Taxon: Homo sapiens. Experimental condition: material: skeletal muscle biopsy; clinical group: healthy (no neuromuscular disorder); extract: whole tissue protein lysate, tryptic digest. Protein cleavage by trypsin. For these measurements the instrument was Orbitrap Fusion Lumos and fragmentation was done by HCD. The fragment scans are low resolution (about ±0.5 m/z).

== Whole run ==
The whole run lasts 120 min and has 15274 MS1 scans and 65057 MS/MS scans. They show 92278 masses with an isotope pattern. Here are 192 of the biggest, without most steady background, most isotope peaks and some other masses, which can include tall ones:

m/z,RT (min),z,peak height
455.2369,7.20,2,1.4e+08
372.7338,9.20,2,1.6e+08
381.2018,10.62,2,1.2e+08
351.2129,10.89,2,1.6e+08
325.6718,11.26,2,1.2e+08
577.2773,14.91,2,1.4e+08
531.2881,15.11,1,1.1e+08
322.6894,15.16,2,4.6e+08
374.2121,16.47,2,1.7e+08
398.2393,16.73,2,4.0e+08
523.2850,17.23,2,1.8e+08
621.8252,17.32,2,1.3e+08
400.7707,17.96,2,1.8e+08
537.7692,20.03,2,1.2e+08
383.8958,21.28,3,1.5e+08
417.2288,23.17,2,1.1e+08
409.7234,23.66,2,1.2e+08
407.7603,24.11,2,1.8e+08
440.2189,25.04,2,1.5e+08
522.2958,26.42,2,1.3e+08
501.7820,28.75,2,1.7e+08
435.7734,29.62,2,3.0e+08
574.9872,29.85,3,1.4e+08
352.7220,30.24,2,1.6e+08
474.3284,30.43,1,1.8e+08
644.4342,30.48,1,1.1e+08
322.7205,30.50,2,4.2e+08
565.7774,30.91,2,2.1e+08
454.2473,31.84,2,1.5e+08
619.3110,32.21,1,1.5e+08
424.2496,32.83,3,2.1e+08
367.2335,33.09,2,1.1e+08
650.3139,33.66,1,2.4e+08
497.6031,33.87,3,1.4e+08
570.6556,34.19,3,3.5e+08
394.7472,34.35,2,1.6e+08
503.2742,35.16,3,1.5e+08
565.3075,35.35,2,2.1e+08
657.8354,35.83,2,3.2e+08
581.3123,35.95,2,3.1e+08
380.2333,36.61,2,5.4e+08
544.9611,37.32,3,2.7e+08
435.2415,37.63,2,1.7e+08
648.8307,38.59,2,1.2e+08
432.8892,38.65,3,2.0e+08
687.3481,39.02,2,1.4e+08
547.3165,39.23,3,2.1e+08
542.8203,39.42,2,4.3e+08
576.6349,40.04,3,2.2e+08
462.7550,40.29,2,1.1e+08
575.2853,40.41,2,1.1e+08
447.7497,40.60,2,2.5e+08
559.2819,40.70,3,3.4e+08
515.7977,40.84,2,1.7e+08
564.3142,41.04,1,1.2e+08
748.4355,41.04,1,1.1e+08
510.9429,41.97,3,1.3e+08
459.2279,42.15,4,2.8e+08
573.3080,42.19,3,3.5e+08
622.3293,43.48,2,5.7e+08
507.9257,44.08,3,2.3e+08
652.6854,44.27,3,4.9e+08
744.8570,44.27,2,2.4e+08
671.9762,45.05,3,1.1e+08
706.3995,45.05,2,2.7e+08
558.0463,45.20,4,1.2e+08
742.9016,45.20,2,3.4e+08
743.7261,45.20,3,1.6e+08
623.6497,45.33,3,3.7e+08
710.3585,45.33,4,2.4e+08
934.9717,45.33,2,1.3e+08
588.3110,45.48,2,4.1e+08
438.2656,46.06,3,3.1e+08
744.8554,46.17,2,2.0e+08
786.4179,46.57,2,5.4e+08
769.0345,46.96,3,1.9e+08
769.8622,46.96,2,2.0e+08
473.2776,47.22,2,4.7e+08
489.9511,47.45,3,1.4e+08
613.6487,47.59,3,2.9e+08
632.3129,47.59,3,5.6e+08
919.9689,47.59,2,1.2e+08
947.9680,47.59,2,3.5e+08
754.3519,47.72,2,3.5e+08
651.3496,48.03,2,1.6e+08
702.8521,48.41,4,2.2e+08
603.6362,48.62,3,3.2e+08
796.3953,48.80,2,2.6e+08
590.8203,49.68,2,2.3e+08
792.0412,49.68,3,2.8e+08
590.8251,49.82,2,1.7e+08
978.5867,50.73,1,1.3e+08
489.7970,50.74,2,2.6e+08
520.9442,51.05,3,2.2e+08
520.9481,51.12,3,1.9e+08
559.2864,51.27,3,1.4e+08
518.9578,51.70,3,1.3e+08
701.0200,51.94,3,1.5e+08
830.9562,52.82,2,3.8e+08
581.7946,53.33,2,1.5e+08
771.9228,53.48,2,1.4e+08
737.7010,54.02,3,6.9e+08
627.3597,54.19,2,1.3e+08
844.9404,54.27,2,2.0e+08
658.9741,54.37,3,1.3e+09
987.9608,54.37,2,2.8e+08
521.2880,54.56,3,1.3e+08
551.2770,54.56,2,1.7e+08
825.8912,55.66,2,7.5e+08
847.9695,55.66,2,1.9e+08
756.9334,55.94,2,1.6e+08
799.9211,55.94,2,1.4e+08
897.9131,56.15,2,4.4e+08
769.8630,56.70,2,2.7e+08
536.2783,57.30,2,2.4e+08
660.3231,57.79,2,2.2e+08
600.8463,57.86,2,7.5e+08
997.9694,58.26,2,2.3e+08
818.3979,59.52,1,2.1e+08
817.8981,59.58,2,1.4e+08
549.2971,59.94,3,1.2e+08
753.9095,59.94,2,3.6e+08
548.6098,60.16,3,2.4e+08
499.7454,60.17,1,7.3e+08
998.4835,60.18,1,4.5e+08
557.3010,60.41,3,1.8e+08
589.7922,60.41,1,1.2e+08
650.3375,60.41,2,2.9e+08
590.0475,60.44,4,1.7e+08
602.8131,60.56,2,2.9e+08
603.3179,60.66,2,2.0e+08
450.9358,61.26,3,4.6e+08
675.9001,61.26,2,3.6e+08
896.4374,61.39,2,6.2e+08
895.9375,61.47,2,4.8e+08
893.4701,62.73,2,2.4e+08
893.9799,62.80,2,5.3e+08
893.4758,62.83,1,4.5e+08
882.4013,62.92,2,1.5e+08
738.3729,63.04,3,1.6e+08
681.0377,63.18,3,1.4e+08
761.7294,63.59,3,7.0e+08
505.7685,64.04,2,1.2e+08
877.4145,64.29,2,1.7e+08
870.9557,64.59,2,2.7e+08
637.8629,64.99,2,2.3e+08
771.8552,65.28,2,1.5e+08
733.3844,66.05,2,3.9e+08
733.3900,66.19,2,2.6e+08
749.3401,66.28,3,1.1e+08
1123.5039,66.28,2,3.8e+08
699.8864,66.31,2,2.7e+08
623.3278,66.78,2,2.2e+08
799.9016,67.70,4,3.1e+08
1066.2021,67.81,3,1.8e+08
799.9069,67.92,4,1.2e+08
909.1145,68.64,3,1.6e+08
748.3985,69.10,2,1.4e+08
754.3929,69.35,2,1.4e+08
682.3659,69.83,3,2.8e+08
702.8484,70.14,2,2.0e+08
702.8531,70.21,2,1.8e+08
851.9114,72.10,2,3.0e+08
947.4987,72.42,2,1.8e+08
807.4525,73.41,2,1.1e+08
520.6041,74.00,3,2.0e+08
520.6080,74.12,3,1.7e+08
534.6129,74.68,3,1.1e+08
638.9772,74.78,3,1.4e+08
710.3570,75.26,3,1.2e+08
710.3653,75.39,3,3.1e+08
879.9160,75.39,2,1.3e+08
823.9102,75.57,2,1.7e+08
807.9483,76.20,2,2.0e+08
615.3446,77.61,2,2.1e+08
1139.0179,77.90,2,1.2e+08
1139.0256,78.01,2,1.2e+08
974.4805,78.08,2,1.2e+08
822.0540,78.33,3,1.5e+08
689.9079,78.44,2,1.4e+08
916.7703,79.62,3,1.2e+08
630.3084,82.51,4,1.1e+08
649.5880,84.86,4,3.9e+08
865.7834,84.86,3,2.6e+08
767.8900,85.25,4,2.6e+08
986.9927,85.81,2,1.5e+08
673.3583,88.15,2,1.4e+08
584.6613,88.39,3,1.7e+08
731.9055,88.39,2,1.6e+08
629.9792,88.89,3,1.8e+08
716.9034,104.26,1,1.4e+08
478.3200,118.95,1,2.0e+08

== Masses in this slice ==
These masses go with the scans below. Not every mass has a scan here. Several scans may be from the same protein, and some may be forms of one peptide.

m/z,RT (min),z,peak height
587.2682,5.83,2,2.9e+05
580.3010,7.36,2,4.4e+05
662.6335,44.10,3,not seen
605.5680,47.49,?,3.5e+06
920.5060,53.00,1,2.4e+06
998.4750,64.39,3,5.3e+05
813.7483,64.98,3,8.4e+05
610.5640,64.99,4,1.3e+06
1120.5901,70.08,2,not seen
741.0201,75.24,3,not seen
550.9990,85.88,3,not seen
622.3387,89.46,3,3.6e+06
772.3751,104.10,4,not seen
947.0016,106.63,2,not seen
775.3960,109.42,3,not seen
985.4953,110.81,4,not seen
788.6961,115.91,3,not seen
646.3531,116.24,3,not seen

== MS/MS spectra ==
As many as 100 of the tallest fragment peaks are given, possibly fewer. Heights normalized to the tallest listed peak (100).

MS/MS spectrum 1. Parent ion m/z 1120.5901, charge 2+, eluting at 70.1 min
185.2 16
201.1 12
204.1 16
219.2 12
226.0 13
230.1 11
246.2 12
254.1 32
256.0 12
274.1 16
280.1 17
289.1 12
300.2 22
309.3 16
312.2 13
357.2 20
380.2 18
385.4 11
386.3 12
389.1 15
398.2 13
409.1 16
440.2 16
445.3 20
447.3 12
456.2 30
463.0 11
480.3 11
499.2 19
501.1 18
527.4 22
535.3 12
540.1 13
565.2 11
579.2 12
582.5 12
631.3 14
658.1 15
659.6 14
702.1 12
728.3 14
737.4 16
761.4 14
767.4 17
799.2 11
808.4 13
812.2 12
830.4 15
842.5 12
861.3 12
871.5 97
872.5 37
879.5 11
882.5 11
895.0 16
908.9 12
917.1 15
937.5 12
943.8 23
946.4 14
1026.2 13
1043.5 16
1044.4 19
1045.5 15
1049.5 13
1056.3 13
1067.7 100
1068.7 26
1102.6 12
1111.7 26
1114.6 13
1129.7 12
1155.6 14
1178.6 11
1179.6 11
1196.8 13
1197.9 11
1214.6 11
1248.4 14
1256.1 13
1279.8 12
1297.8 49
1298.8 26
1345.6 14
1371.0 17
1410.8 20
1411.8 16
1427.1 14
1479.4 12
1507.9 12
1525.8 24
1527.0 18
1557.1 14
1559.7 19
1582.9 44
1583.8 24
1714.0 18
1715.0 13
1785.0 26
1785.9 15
Suggested sequence: GPVMAAMGDLTEPVPTLDLGKK
Confidence in the match: 99%
Protein: Myozenin-3 (MYOZ3, Q8TDC0)
Peak annotations: 254.1 = b3; 357.2 = a4; 445.3 = y4; 456.2 = b5; 499.2 = a6; 527.4 = b6; 658.1 = b7; 830.4 = b9; 871.5 = y8; 872.5 = y8 13C; 1043.5 = y20²⁺; 1044.4 = b11; 1045.5 = b11 13C; 1067.7 = y10; 1068.7 = y10 13C; 1111.7 = p-H2O²⁺; 1196.8 = y11; 1197.9 = y11 13C; 1297.8 = y12; 1298.8 = y12 13C; 1410.8 = y13; 1411.8 = y13 13C; 1525.8 = y14; 1582.9 = y15; 1583.8 = y15 13C; 1714.0 = y16; 1715.0 = y16 13C; 1785.0 = y17; 1785.9 = y17 13C

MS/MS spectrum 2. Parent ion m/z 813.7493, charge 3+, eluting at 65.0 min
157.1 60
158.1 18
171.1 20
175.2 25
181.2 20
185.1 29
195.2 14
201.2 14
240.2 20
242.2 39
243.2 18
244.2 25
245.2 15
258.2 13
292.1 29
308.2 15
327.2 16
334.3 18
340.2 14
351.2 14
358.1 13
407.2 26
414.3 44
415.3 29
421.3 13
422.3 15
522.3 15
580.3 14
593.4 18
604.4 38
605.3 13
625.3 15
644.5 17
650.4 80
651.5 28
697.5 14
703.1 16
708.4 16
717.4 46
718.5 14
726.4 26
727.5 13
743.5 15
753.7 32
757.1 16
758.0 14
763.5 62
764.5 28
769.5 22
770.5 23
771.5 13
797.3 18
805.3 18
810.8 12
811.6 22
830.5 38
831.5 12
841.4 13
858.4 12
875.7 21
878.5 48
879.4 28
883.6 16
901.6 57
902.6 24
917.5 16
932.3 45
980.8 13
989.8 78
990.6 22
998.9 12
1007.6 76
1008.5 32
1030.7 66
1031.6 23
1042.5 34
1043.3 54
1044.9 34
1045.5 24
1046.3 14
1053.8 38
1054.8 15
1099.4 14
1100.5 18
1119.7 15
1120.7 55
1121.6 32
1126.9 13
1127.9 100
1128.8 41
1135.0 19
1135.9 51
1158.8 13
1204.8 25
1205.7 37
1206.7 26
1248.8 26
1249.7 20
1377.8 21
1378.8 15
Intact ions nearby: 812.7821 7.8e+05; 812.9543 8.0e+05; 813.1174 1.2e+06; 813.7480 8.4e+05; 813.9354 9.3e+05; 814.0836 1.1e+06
Suggested sequence: GLYQDLEDKEKLEDLGAALYR
Confidence in the match: 99%
Protein: Inactive ADP-ribosyltransferase ARH2 (ADPRHL1, Q8NDY3)
Peak annotations: 157.1 = y1-H2O; 171.1 = b2; 175.2 = y1; 334.3 = b3; 522.3 = y4; 593.4 = y5; 650.4 = y6; 651.5 = y6 13C; 753.7 = y13²⁺; 763.5 = y7; 764.5 = y7 13C; 875.7 = y15²⁺; 878.5 = y8; 879.4 = y8 13C; 932.3 = y16²⁺; 989.8 = y17²⁺; 1007.6 = y9; 1008.5 = y9 13C; 1045.5 = b9-NH3; 1053.8 = y18²⁺; 1120.7 = y10; 1121.6 = y10 13C; 1135.0 = y19²⁺; 1248.8 = y11; 1249.7 = y11 13C; 1377.8 = y12; 1378.8 = y12 13C

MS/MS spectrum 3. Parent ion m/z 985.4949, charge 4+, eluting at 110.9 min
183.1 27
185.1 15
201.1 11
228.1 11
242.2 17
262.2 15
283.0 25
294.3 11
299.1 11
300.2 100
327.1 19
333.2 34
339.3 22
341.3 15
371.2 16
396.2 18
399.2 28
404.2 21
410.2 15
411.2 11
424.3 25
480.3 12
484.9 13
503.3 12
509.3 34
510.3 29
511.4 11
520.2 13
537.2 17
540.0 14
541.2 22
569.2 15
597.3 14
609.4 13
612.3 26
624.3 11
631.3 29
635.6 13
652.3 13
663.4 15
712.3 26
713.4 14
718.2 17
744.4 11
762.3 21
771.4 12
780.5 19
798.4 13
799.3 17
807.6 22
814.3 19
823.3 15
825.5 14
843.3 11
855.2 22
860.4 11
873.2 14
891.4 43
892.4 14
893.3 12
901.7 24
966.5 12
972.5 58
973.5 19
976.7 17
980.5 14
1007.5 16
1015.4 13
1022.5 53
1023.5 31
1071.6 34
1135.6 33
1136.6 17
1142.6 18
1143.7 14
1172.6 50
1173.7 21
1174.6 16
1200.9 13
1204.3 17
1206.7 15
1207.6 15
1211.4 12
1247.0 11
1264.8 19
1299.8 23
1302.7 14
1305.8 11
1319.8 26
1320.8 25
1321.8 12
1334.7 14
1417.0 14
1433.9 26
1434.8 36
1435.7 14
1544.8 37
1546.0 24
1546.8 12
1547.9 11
Suggested sequence: AIDVPGQVQVYELQPSNLEADQPLQAIMEMGAVAADK
Confidence in the match: 99%
Protein: BAG family molecular chaperone regulator 3 (BAG3, O95817)
Peak annotations: 185.1 = b2; 262.2 = y2; 300.2 = b3; 333.2 = y3; 371.2 = a4; 399.2 = b4; 404.2 = y4; 503.3 = y5; 631.3 = y7; 663.4 = b7-H2O; 744.4 = y8-H2O; 762.3 = y8; 780.5 = b8; 891.4 = y9; 892.4 = y9 13C; 976.7 = b18²⁺; 1007.5 = b10; 1022.5 = y10; 1023.5 = y10 13C; 1135.6 = y11; 1136.6 = y11 13C; 1142.6 = a11 or y22-H2O²⁺; 1206.7 = y12; 1207.6 = y12 13C; 1334.7 = y13; 1544.8 = y15; 1546.0 = y15 13C

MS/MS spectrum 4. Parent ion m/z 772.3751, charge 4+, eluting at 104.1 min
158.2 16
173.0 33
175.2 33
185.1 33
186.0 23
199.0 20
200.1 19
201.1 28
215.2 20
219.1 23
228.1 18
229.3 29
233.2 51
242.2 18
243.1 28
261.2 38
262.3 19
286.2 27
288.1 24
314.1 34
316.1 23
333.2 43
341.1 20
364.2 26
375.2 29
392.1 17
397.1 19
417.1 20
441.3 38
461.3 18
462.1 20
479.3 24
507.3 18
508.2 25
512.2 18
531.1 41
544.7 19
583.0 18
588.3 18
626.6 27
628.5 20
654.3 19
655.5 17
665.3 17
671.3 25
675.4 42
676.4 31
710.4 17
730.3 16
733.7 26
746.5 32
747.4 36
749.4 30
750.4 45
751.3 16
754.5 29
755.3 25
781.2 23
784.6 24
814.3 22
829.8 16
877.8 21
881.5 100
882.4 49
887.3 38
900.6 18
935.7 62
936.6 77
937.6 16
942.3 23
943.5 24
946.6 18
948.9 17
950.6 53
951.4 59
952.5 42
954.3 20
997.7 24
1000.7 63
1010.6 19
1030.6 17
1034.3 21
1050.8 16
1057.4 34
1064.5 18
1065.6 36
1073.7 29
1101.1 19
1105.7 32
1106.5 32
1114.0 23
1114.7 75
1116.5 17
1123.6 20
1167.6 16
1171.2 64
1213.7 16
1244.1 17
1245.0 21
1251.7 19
Suggested sequence: GDLENAFLNLVQC(gsh)IQNKPLYFADR
Confidence in the match: 85%
Protein: Annexin A2 (ANXA2, P07355)
Peak annotations: 173.0 = b2; 175.2 = y1; 286.2 = b3; 441.3 = y7²⁺; 508.2 = y4; 626.6 = y10²⁺; 654.3 = y5-NH3; 671.3 = y5; 730.3 = b7-NH3; 747.4 = b7; 784.6 = y6; 881.5 = y7; 882.4 = y7 13C; 887.3 = y12²⁺; 1000.7 = y14²⁺; 1057.4 = y15²⁺; 1114.0 = y16²⁺; 1123.6 = y9; 1244.1 = y18²⁺; 1251.7 = y10

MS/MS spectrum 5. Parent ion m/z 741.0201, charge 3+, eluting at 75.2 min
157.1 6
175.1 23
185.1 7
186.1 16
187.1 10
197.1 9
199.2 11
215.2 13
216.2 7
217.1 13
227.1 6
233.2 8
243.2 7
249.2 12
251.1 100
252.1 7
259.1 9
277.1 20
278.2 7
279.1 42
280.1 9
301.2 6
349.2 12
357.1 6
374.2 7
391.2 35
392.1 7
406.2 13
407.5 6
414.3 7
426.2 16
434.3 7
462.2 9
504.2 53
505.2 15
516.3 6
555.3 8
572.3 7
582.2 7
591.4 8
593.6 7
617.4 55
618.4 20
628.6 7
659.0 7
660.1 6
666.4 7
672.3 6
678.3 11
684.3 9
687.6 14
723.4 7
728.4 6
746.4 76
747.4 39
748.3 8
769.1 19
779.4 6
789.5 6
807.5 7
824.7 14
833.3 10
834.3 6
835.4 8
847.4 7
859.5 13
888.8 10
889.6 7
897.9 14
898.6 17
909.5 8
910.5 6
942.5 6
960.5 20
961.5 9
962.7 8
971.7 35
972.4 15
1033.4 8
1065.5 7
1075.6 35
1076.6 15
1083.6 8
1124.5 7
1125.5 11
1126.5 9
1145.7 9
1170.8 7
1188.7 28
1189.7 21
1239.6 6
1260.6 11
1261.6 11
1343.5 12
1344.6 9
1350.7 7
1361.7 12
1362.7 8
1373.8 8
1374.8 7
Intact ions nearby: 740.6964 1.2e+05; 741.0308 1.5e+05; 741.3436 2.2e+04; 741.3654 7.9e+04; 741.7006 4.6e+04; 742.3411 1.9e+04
Suggested sequence: DYFEEYGKIDTIEIITDR via the M+1 peak
Confidence in the match: 90%
Protein: Heterogeneous nuclear ribonucleoproteins A2/B1 (HNRNPA2B1, P22626)
Peak annotations: 175.1 = y1; 251.1 = a2; 279.1 = b2; 391.2 = y3; 392.1 = y3 13C; 426.2 = b3; 504.2 = y4; 505.2 = y4 13C; 555.3 = b4; 617.4 = y5; 618.4 = y5 13C; 659.0 = y11²⁺; 684.3 = b5; 687.6 = y12²⁺; 728.4 = y6-H2O; 746.4 = y6; 747.4 = y6 13C; 769.1 = y13²⁺; 824.7 = y14-H2O²⁺; 847.4 = b6; 859.5 = y7; 897.9 = y15²⁺; 942.5 = y8-H2O; 960.5 = y8; 961.5 = y8 13C; 971.7 = y16²⁺; 1075.6 = y9; 1076.6 = y9 13C; 1188.7 = y10; 1189.7 = y10 13C; 1260.6 = b10; 1261.6 = b10 13C; 1361.7 = b11; 1362.7 = b11 13C; 1373.8 = y12; 1374.8 = y12 13C

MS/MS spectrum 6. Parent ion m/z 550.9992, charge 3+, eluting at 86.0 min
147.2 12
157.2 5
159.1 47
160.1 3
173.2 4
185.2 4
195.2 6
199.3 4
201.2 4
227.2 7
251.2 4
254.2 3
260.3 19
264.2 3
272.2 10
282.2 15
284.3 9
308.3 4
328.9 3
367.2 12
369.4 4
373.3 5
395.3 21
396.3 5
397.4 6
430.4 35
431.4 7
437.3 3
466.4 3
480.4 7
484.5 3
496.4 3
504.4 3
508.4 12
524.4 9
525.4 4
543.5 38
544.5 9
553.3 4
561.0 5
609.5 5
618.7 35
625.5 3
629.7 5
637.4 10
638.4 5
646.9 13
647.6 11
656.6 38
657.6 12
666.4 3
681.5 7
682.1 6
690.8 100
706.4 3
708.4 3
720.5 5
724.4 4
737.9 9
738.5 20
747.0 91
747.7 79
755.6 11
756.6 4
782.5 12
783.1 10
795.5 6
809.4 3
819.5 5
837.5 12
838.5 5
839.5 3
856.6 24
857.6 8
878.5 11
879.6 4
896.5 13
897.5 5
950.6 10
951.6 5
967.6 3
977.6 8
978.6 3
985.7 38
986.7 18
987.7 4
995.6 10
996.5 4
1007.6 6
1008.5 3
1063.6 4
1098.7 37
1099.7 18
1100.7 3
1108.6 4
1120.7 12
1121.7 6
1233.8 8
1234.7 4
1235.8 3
Suggested sequence: SALSGHLETVILGLLK
Confidence in the match: 99%
Protein: Annexin A2 (ANXA2, P07355) (or a close relative)
Peak annotations: 147.2 = y1; 159.1 = b2; 254.2 = b3-H2O; 260.3 = y2; 272.2 = b3; 373.3 = y3; 430.4 = y4; 431.4 = y4 13C; 543.5 = y5; 544.5 = y5 13C; 553.3 = b6; 618.7 = y11²⁺; 646.9 = y12²⁺; 656.6 = y6; 657.6 = y6 13C; 666.4 = b7; 690.8 = y13²⁺; 747.0 = y14²⁺; 755.6 = y7; 756.6 = y7 13C; 782.5 = y15²⁺; 795.5 = b8; 856.6 = y8; 857.6 = y8 13C; 878.5 = b9-H2O; 879.6 = b9-H2O 13C; 896.5 = b9; 897.5 = b9 13C; 977.6 = b10-H2O; 978.6 = b10-H2O 13C; 985.7 = y9; 986.7 = y9 13C; 995.6 = b10; 996.5 = b10 13C; 1098.7 = y10; 1099.7 = y10 13C; 1108.6 = b11

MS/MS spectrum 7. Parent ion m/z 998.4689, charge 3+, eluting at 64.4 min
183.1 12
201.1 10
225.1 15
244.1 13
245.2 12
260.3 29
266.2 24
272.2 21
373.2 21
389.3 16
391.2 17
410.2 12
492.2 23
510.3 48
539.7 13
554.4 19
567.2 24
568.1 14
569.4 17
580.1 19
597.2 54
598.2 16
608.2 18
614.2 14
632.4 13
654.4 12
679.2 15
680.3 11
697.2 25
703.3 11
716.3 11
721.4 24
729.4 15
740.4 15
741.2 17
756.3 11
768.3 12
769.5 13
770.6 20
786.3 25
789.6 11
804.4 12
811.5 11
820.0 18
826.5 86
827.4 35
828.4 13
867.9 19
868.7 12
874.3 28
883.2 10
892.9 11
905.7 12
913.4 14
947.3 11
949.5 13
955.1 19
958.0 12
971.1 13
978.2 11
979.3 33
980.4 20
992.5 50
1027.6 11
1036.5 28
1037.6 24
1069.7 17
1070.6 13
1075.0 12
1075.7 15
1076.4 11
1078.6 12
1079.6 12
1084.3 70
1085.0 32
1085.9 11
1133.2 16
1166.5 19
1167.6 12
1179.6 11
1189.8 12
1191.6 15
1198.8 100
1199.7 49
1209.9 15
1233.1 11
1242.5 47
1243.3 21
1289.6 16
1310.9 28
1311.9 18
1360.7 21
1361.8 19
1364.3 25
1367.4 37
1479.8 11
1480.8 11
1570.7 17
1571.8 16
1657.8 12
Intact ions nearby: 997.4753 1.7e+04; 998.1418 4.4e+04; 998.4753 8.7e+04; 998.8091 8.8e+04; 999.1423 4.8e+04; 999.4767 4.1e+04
Suggested sequence: (fo)-SAATHSPMM(ox)QVASGNGDRDPLPPGWEIK
Confidence in the match: 40%
Other possibilities: (fo)-SAATHSPM(ox)MQVASGNGDRDPLPPGWEIK (confidence 30%)
The doubt is over which residue is modified.
Protein: BAG family molecular chaperone regulator 3 (BAG3, O95817), if the peptide is right
Peak annotations (top candidate): 260.3 = y2; 389.3 = y3; 632.4 = y5; 654.4 = y11²⁺; 729.4 = y6; 786.3 = b16²⁺; 811.5 = b8; 826.5 = y7; 827.4 = y7 13C; 979.3 = b19²⁺; 992.5 = p-H2O³⁺; 1036.5 = y9; 1075.7 = b21-H2O²⁺; 1084.3 = b21²⁺; 1133.2 = b22²⁺; 1367.4 = b26²⁺; 1479.8 = y13; 1480.8 = y13 13C

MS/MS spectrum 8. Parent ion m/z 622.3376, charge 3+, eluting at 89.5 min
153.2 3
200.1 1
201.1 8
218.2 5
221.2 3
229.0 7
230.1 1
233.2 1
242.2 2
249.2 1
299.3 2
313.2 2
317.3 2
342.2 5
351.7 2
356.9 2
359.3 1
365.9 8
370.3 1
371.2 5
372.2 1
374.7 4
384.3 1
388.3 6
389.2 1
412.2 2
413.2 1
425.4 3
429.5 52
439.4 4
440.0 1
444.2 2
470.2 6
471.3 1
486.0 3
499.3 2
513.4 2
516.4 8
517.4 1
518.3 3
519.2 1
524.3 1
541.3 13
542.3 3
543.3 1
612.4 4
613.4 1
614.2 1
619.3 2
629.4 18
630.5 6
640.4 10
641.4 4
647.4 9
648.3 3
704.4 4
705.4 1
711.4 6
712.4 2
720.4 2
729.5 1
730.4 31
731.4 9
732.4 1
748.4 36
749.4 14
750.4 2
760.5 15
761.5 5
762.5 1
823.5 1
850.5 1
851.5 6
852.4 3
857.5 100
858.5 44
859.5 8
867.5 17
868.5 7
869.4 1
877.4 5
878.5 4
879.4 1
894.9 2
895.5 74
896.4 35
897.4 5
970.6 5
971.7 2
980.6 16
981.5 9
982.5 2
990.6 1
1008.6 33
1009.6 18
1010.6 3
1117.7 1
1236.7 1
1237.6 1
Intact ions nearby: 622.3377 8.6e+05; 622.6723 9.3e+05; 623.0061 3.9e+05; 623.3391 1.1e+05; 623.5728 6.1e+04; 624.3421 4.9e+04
Suggested sequence: RVDFETFLPMLQAVAK
Confidence in the match: 99%
Protein: Myosin light chain 6B (MYL6B, P14649)
Peak annotations: 201.1 = y2-NH3; 218.2 = y2; 299.3 = y3-H2O; 317.3 = y3; 374.7 = b6²⁺; 388.3 = y4; 389.2 = y4 13C; 429.5 = y8²⁺; 486.0 = y9²⁺; 499.3 = y5-NH3; 516.4 = y5; 517.4 = y5 13C; 518.3 = b4; 519.2 = b4 13C; 612.4 = y6-NH3; 613.4 = y6-NH3 13C; 629.4 = y6; 630.5 = y6 13C; 647.4 = b5; 648.3 = b5 13C; 720.4 = a6; 730.4 = b6-H2O or b12-H2O²⁺; 748.4 = b6; 749.4 = b6 13C; 760.5 = y7; 761.5 = y7 13C; 857.5 = y8; 858.5 = y8 13C; 867.5 = a7; 877.4 = b7-H2O; 895.5 = b7; 896.4 = b7 13C; 970.6 = y9; 971.7 = y9 13C; 980.6 = a8; 1008.6 = b8; 1009.6 = b8 13C; 1236.7 = b10; 1237.6 = b10 13C

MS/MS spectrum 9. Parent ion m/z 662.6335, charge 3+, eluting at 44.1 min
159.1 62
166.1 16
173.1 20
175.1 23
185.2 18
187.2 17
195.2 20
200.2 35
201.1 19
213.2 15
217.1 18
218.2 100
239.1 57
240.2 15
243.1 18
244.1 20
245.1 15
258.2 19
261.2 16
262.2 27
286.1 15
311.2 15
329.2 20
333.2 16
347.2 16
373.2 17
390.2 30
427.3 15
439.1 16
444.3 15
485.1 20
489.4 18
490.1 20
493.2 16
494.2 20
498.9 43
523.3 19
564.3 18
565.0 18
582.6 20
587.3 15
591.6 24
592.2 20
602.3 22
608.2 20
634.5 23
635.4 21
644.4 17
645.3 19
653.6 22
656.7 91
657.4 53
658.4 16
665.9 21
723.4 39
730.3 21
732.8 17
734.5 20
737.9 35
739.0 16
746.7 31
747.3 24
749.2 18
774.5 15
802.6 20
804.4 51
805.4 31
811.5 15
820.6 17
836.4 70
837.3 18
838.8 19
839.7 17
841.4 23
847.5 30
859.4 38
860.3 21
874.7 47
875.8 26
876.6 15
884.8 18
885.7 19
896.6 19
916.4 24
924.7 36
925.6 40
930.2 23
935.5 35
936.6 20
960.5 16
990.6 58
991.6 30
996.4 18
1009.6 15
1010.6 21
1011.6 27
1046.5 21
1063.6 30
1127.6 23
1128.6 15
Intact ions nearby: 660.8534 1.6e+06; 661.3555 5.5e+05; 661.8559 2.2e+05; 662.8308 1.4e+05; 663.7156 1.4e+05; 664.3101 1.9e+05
Suggested sequence: HTAEYQEHWFYFEAK
Confidence in the match: 99%
Protein: Inactive ADP-ribosyltransferase ARH2 (ADPRHL1, Q8NDY3)
Peak annotations: 159.1 = Imm-W; 200.2 = y2-H2O; 218.2 = y2; 239.1 = b2; 329.2 = y3-H2O or y5²⁺; 347.2 = y3; 494.2 = y4; 498.9 = b8²⁺; 564.3 = y8²⁺; 602.3 = b5; 656.7 = p-H2O³⁺; 657.4 = y5; 658.4 = y5 13C; 730.3 = b6; 737.9 = b11-H2O²⁺; 746.7 = b11²⁺; 774.5 = y11²⁺; 804.4 = y6; 805.4 = y6 13C; 820.6 = b12²⁺; 838.8 = y12²⁺; 841.4 = b7-H2O; 859.4 = b7; 860.3 = b7 13C; 874.7 = y13²⁺; 924.7 = y14²⁺; 990.6 = y7; 991.6 = y7 13C; 996.4 = b8; 1127.6 = y8; 1128.6 = y8 13C

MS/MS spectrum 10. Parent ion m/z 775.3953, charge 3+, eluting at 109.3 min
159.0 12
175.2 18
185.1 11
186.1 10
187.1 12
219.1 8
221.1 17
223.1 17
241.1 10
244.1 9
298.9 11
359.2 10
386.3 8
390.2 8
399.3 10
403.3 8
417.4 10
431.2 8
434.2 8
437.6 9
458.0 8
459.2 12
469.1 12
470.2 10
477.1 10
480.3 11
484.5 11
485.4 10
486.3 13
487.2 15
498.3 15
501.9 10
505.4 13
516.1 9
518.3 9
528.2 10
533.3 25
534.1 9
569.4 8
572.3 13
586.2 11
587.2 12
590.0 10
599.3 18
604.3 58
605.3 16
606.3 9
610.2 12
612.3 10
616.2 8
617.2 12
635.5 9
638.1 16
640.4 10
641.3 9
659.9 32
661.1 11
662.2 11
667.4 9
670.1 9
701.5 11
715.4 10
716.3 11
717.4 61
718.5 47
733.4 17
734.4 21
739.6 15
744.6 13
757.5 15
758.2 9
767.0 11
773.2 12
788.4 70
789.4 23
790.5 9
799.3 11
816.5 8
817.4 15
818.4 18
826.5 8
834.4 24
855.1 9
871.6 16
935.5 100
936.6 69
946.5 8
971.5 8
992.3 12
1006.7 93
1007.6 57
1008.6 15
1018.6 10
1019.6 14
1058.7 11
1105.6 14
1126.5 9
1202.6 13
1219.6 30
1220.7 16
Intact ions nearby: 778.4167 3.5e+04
Suggested sequence: TFSLANVGADENVAFALANMLR
Confidence in the match: 99%
Protein: Leiomodin-3 (LMOD3, Q0VAK6)
Peak annotations: 175.2 = y1; 221.1 = a2; 533.3 = y4; 587.2 = y5-NH3; 604.3 = y5; 605.3 = y5 13C; 659.9 = b13²⁺; 715.4 = b7-H2O; 717.4 = y6; 733.4 = b7; 788.4 = y7; 789.4 = y7 13C; 935.5 = y8; 936.6 = y8 13C; 1006.7 = y9; 1007.6 = y9 13C; 1105.6 = y10; 1219.6 = b12; 1220.7 = b12 13C

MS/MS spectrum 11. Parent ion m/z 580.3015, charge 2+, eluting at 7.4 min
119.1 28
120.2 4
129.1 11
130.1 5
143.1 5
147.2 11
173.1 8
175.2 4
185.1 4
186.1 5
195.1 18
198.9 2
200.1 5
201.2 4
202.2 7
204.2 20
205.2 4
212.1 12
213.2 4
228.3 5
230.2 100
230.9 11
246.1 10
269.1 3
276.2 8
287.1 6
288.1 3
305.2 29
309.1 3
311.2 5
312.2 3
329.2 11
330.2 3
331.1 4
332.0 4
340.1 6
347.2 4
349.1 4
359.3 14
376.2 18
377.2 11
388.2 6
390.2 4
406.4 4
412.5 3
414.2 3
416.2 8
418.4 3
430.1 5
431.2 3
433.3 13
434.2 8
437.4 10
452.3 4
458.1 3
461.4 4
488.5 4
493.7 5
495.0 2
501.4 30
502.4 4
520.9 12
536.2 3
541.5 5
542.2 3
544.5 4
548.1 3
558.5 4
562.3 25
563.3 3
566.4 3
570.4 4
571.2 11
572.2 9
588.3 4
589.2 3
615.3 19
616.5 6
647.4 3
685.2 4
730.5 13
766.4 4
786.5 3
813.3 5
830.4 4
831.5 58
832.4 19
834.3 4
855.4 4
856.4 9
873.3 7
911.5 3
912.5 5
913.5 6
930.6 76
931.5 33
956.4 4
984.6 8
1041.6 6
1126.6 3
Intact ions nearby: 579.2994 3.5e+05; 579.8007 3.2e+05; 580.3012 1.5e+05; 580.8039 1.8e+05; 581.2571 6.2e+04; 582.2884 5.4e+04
Suggested sequence: TQVTN(deam)NPGTVK
Confidence in the match: 50%
Other possibilities: TQVTNN(deam)PGTVK (confidence 50%)
The doubt is over which residue is modified.
Protein: Isoform 3 of PDZ and LIM domain protein 5 (PDLIM5, Q96HC4-3)
Peak annotations (top candidate): 129.1 = y1-H2O; 147.2 = y1; 202.2 = a2; 212.1 = b2-H2O; 228.3 = y2-H2O; 230.2 = b2; 246.1 = y2; 311.2 = b3-H2O; 329.2 = b3; 416.2 = y8²⁺; 501.4 = y5; 502.4 = y5 13C; 520.9 = y10-H2O²⁺; 571.2 = p-H2O²⁺; 615.3 = y6; 730.5 = y7; 831.5 = y8; 832.4 = y8 13C; 912.5 = y9-H2O; 930.6 = y9; 931.5 = y9 13C; 1041.6 = y10-NH3

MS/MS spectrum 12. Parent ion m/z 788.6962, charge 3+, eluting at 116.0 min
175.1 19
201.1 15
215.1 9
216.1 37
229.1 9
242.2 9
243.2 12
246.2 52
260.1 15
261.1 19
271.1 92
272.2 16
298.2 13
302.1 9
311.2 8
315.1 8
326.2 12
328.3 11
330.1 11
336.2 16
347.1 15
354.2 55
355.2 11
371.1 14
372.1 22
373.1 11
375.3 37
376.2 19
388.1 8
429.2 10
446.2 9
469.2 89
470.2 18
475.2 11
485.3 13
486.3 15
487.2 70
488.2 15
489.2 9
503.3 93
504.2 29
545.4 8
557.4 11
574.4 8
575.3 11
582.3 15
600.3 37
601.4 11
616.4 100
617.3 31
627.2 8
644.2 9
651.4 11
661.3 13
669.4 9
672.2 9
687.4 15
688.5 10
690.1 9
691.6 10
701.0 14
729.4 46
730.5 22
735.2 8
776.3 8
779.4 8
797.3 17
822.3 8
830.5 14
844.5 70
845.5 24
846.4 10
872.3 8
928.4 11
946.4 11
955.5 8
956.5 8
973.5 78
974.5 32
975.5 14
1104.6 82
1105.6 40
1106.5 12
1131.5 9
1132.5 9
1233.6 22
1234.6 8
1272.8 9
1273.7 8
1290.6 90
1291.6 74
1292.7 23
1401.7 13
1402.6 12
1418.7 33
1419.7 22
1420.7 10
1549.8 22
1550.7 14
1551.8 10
Suggested sequence: no reliable match

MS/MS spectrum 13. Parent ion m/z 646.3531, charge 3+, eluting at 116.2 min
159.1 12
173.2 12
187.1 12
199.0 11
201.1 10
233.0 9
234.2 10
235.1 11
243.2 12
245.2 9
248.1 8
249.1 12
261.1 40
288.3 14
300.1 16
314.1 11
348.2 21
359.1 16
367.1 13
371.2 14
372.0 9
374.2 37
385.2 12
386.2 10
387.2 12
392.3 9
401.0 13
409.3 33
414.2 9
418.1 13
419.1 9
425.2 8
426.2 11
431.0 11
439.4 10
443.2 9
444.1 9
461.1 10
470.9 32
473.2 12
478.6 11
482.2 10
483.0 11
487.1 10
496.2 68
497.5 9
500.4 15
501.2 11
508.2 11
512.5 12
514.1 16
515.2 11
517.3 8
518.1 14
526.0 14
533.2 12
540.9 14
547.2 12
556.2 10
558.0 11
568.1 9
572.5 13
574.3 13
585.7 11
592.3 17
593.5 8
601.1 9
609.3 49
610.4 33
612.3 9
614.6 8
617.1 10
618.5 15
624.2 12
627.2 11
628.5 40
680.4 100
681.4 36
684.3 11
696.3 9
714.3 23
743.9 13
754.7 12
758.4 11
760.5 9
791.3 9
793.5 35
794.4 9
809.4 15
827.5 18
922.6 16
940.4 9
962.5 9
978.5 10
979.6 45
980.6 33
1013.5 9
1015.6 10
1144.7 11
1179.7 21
Suggested sequence: MELLSALSLGELALSFSR
Confidence in the match: 99%
Protein: Trimeric intracellular cation channel type A (TMEM38A, Q9H6F2)
Peak annotations: 245.2 = y2-NH3; 261.1 = b2; 374.2 = b3; 409.3 = y3; 470.9 = b9-H2O²⁺; 496.2 = y4; 574.3 = b5; 592.3 = y5-NH3; 593.5 = y5-NH3 13C; 609.3 = y5; 680.4 = y6; 681.4 = y6 13C; 758.4 = b7; 793.5 = y7; 794.4 = y7 13C; 827.5 = b8-H2O; 922.6 = y8; 979.6 = y9; 980.6 = y9 13C; 1015.6 = b10; 1179.7 = y11

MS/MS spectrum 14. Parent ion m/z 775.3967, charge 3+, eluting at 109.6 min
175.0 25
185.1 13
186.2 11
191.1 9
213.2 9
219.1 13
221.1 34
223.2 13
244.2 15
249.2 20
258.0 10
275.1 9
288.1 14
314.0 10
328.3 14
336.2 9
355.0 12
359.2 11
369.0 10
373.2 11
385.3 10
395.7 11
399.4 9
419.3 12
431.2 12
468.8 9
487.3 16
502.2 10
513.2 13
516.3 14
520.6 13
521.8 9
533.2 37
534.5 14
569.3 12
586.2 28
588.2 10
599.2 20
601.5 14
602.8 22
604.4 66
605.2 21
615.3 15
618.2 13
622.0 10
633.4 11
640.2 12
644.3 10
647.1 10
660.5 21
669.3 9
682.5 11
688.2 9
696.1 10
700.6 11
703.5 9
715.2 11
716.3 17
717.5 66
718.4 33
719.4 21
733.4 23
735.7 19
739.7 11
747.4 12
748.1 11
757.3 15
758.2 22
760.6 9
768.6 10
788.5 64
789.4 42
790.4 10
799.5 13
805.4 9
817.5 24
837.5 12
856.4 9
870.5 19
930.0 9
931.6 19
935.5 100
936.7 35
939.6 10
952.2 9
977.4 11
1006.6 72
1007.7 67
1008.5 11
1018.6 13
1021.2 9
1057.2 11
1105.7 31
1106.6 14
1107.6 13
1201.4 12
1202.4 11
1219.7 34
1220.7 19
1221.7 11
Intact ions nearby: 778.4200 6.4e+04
The same precursor as scan 10 and at about the same time. Recurring here: scan 10's b7, y4, y5, y6, y7, y8, y9 and y10.
Suggested sequence: TFSLANVGADENVAFALANMLR
Confidence in the match: 99%
Protein: Leiomodin-3 (LMOD3, Q0VAK6)
Peak annotations: 221.1 = a2; 249.2 = b2; 336.2 = b3; 419.3 = y3; 516.3 = y4-NH3; 533.2 = y4; 604.4 = y5; 605.2 = y5 13C; 717.5 = y6; 718.4 = y6 13C; 733.4 = b7; 788.5 = y7; 789.4 = y7 13C; 935.5 = y8; 936.7 = y8 13C; 1006.6 = y9; 1105.7 = y10; 1106.6 = y10 13C; 1219.7 = y11; 1220.7 = y11 13C

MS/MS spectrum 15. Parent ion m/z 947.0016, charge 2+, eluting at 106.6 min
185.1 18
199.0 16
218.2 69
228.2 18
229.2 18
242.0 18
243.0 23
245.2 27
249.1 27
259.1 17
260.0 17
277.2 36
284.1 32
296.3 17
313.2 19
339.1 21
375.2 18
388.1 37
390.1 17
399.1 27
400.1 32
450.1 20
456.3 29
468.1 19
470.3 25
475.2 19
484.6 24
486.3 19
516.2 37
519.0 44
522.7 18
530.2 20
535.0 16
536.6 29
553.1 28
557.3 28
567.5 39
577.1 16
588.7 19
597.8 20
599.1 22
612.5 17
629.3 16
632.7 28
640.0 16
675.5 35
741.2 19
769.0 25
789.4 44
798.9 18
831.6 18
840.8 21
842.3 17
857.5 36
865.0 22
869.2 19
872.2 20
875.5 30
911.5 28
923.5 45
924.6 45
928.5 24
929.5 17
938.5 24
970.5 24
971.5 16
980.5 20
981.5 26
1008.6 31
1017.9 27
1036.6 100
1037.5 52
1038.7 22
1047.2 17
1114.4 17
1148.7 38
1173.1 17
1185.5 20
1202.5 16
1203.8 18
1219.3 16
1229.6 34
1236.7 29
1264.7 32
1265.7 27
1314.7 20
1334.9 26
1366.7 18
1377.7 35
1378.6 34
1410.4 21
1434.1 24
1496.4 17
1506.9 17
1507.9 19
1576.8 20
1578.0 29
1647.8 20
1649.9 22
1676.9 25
Relative to scan 8, the neutral mass is about 28.00 Da heavier. Shared peaks include scan 8's y2, y4, y5, y6, y8 and y9. Moved by the same mass: that scan's b5 to 675.5, b7 to 923.5, b8 to 1036.6, b10 to 1264.7.
Suggested sequence: (fo)-RVDFETFLPMLQAVAK
Confidence in the match: 70%
Protein: Myosin light chain 6B (MYL6B, P14649), if the peptide is right
Peak annotations: 185.1 = b1; 218.2 = y2; 284.1 = b2; 388.1 = y4; 399.1 = b3; 516.2 = y5; 519.0 = b8²⁺; 567.5 = b9²⁺; 612.5 = y6-NH3; 629.3 = y6; 675.5 = b5; 857.5 = y8; 923.5 = b7; 970.5 = y9; 971.5 = y9 13C; 1036.6 = b8; 1037.5 = b8 13C; 1264.7 = b10; 1265.7 = b10 13C; 1377.7 = b11; 1378.6 = b11 13C; 1576.8 = b13

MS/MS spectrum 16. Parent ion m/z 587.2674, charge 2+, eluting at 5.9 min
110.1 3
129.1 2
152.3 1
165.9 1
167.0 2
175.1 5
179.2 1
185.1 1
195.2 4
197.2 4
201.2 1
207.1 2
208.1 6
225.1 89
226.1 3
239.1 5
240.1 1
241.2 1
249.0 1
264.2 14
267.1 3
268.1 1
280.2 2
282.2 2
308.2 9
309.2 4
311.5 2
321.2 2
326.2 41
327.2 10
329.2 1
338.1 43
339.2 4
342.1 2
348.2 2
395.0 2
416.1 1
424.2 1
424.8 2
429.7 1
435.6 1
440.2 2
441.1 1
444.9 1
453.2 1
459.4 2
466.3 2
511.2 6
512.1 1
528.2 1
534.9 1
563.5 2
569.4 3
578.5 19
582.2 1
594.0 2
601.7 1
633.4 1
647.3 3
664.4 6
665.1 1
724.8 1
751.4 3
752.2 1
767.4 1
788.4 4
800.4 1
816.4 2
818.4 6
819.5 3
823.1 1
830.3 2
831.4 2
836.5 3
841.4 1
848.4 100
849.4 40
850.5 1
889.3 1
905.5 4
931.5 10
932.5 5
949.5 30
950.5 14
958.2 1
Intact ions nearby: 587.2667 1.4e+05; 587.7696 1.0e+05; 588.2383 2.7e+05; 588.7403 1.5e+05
Suggested sequence: SHTPSPNDYR
Confidence in the match: 99%
Protein: Myozenin-3 (MYOZ3, Q8TDC0)
Peak annotations: 110.1 = Imm-H; 175.1 = y1; 197.2 = a2; 207.1 = b2-H2O; 208.1 = b2-NH3; 225.1 = b2; 308.2 = b3-H2O; 321.2 = y2-NH3; 326.2 = b3; 338.1 = y2; 424.8 = y7²⁺; 578.5 = p-H2O²⁺; 647.3 = y5-NH3; 664.4 = y5; 751.4 = y6; 752.2 = y6 13C; 818.4 = b8-H2O; 831.4 = y7-NH3; 836.5 = b8; 848.4 = y7; 849.4 = y7 13C; 931.5 = y8-H2O; 949.5 = y8; 950.5 = y8 13C

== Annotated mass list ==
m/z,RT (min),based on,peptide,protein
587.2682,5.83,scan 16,SHTPSPNDYR,MYOZ3
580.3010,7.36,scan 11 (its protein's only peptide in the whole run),TQVTN(deam)NPGTVK (site uncertain),PDLIM5 (rests on one peptide)
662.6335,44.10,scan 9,HTAEYQEHWFYFEAK,ADPRHL1
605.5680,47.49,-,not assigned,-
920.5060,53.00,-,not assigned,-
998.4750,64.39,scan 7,(fo)-SAATHSPMM(ox)QVASGNGDRDPLPPGWEIK (only a guess),"BAG3, if the peptide is right"
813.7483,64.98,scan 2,GLYQDLEDKEKLEDLGAALYR,ADPRHL1
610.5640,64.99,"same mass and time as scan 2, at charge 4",GLYQDLEDKEKLEDLGAALYR,ADPRHL1
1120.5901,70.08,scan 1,GPVMAAMGDLTEPVPTLDLGKK,MYOZ3
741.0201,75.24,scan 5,DYFEEYGKIDTIEIITDR via the M+1 peak,HNRNPA2B1
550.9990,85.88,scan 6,SALSGHLETVILGLLK,ANXA2 (or a close relative)
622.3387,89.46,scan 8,RVDFETFLPMLQAVAK,MYL6B
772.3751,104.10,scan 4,GDLENAFLNLVQC(gsh)IQNKPLYFADR,ANXA2
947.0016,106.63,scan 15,(fo)-RVDFETFLPMLQAVAK (uncertain),"MYL6B, if the peptide is right"
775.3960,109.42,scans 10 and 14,TFSLANVGADENVAFALANMLR,LMOD3
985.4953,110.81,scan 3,AIDVPGQVQVYELQPSNLEADQPLQAIMEMGAVAADK,BAG3
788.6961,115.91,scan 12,not assigned,-
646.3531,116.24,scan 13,MELLSALSLGELALSFSR,TMEM38A

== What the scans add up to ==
- Scans 1 and 16: 2 peptides of Myozenin-3 (MYOZ3, Q8TDC0). These scans cover residues 8-29 and 183-192 of its 251 residues.
- Scans 2 and 9: 2 peptides of Inactive ADP-ribosyltransferase ARH2 (ADPRHL1, Q8NDY3). These scans cover residues 213-227 and 328-348 of its 354 residues.
- Scans 4 and 6: 2 peptides of Annexin A2 (ANXA2, P07355). These scans cover residues 89-104 and 250-273 of its 339 residues. 1 of the peptides could also come from a close relative.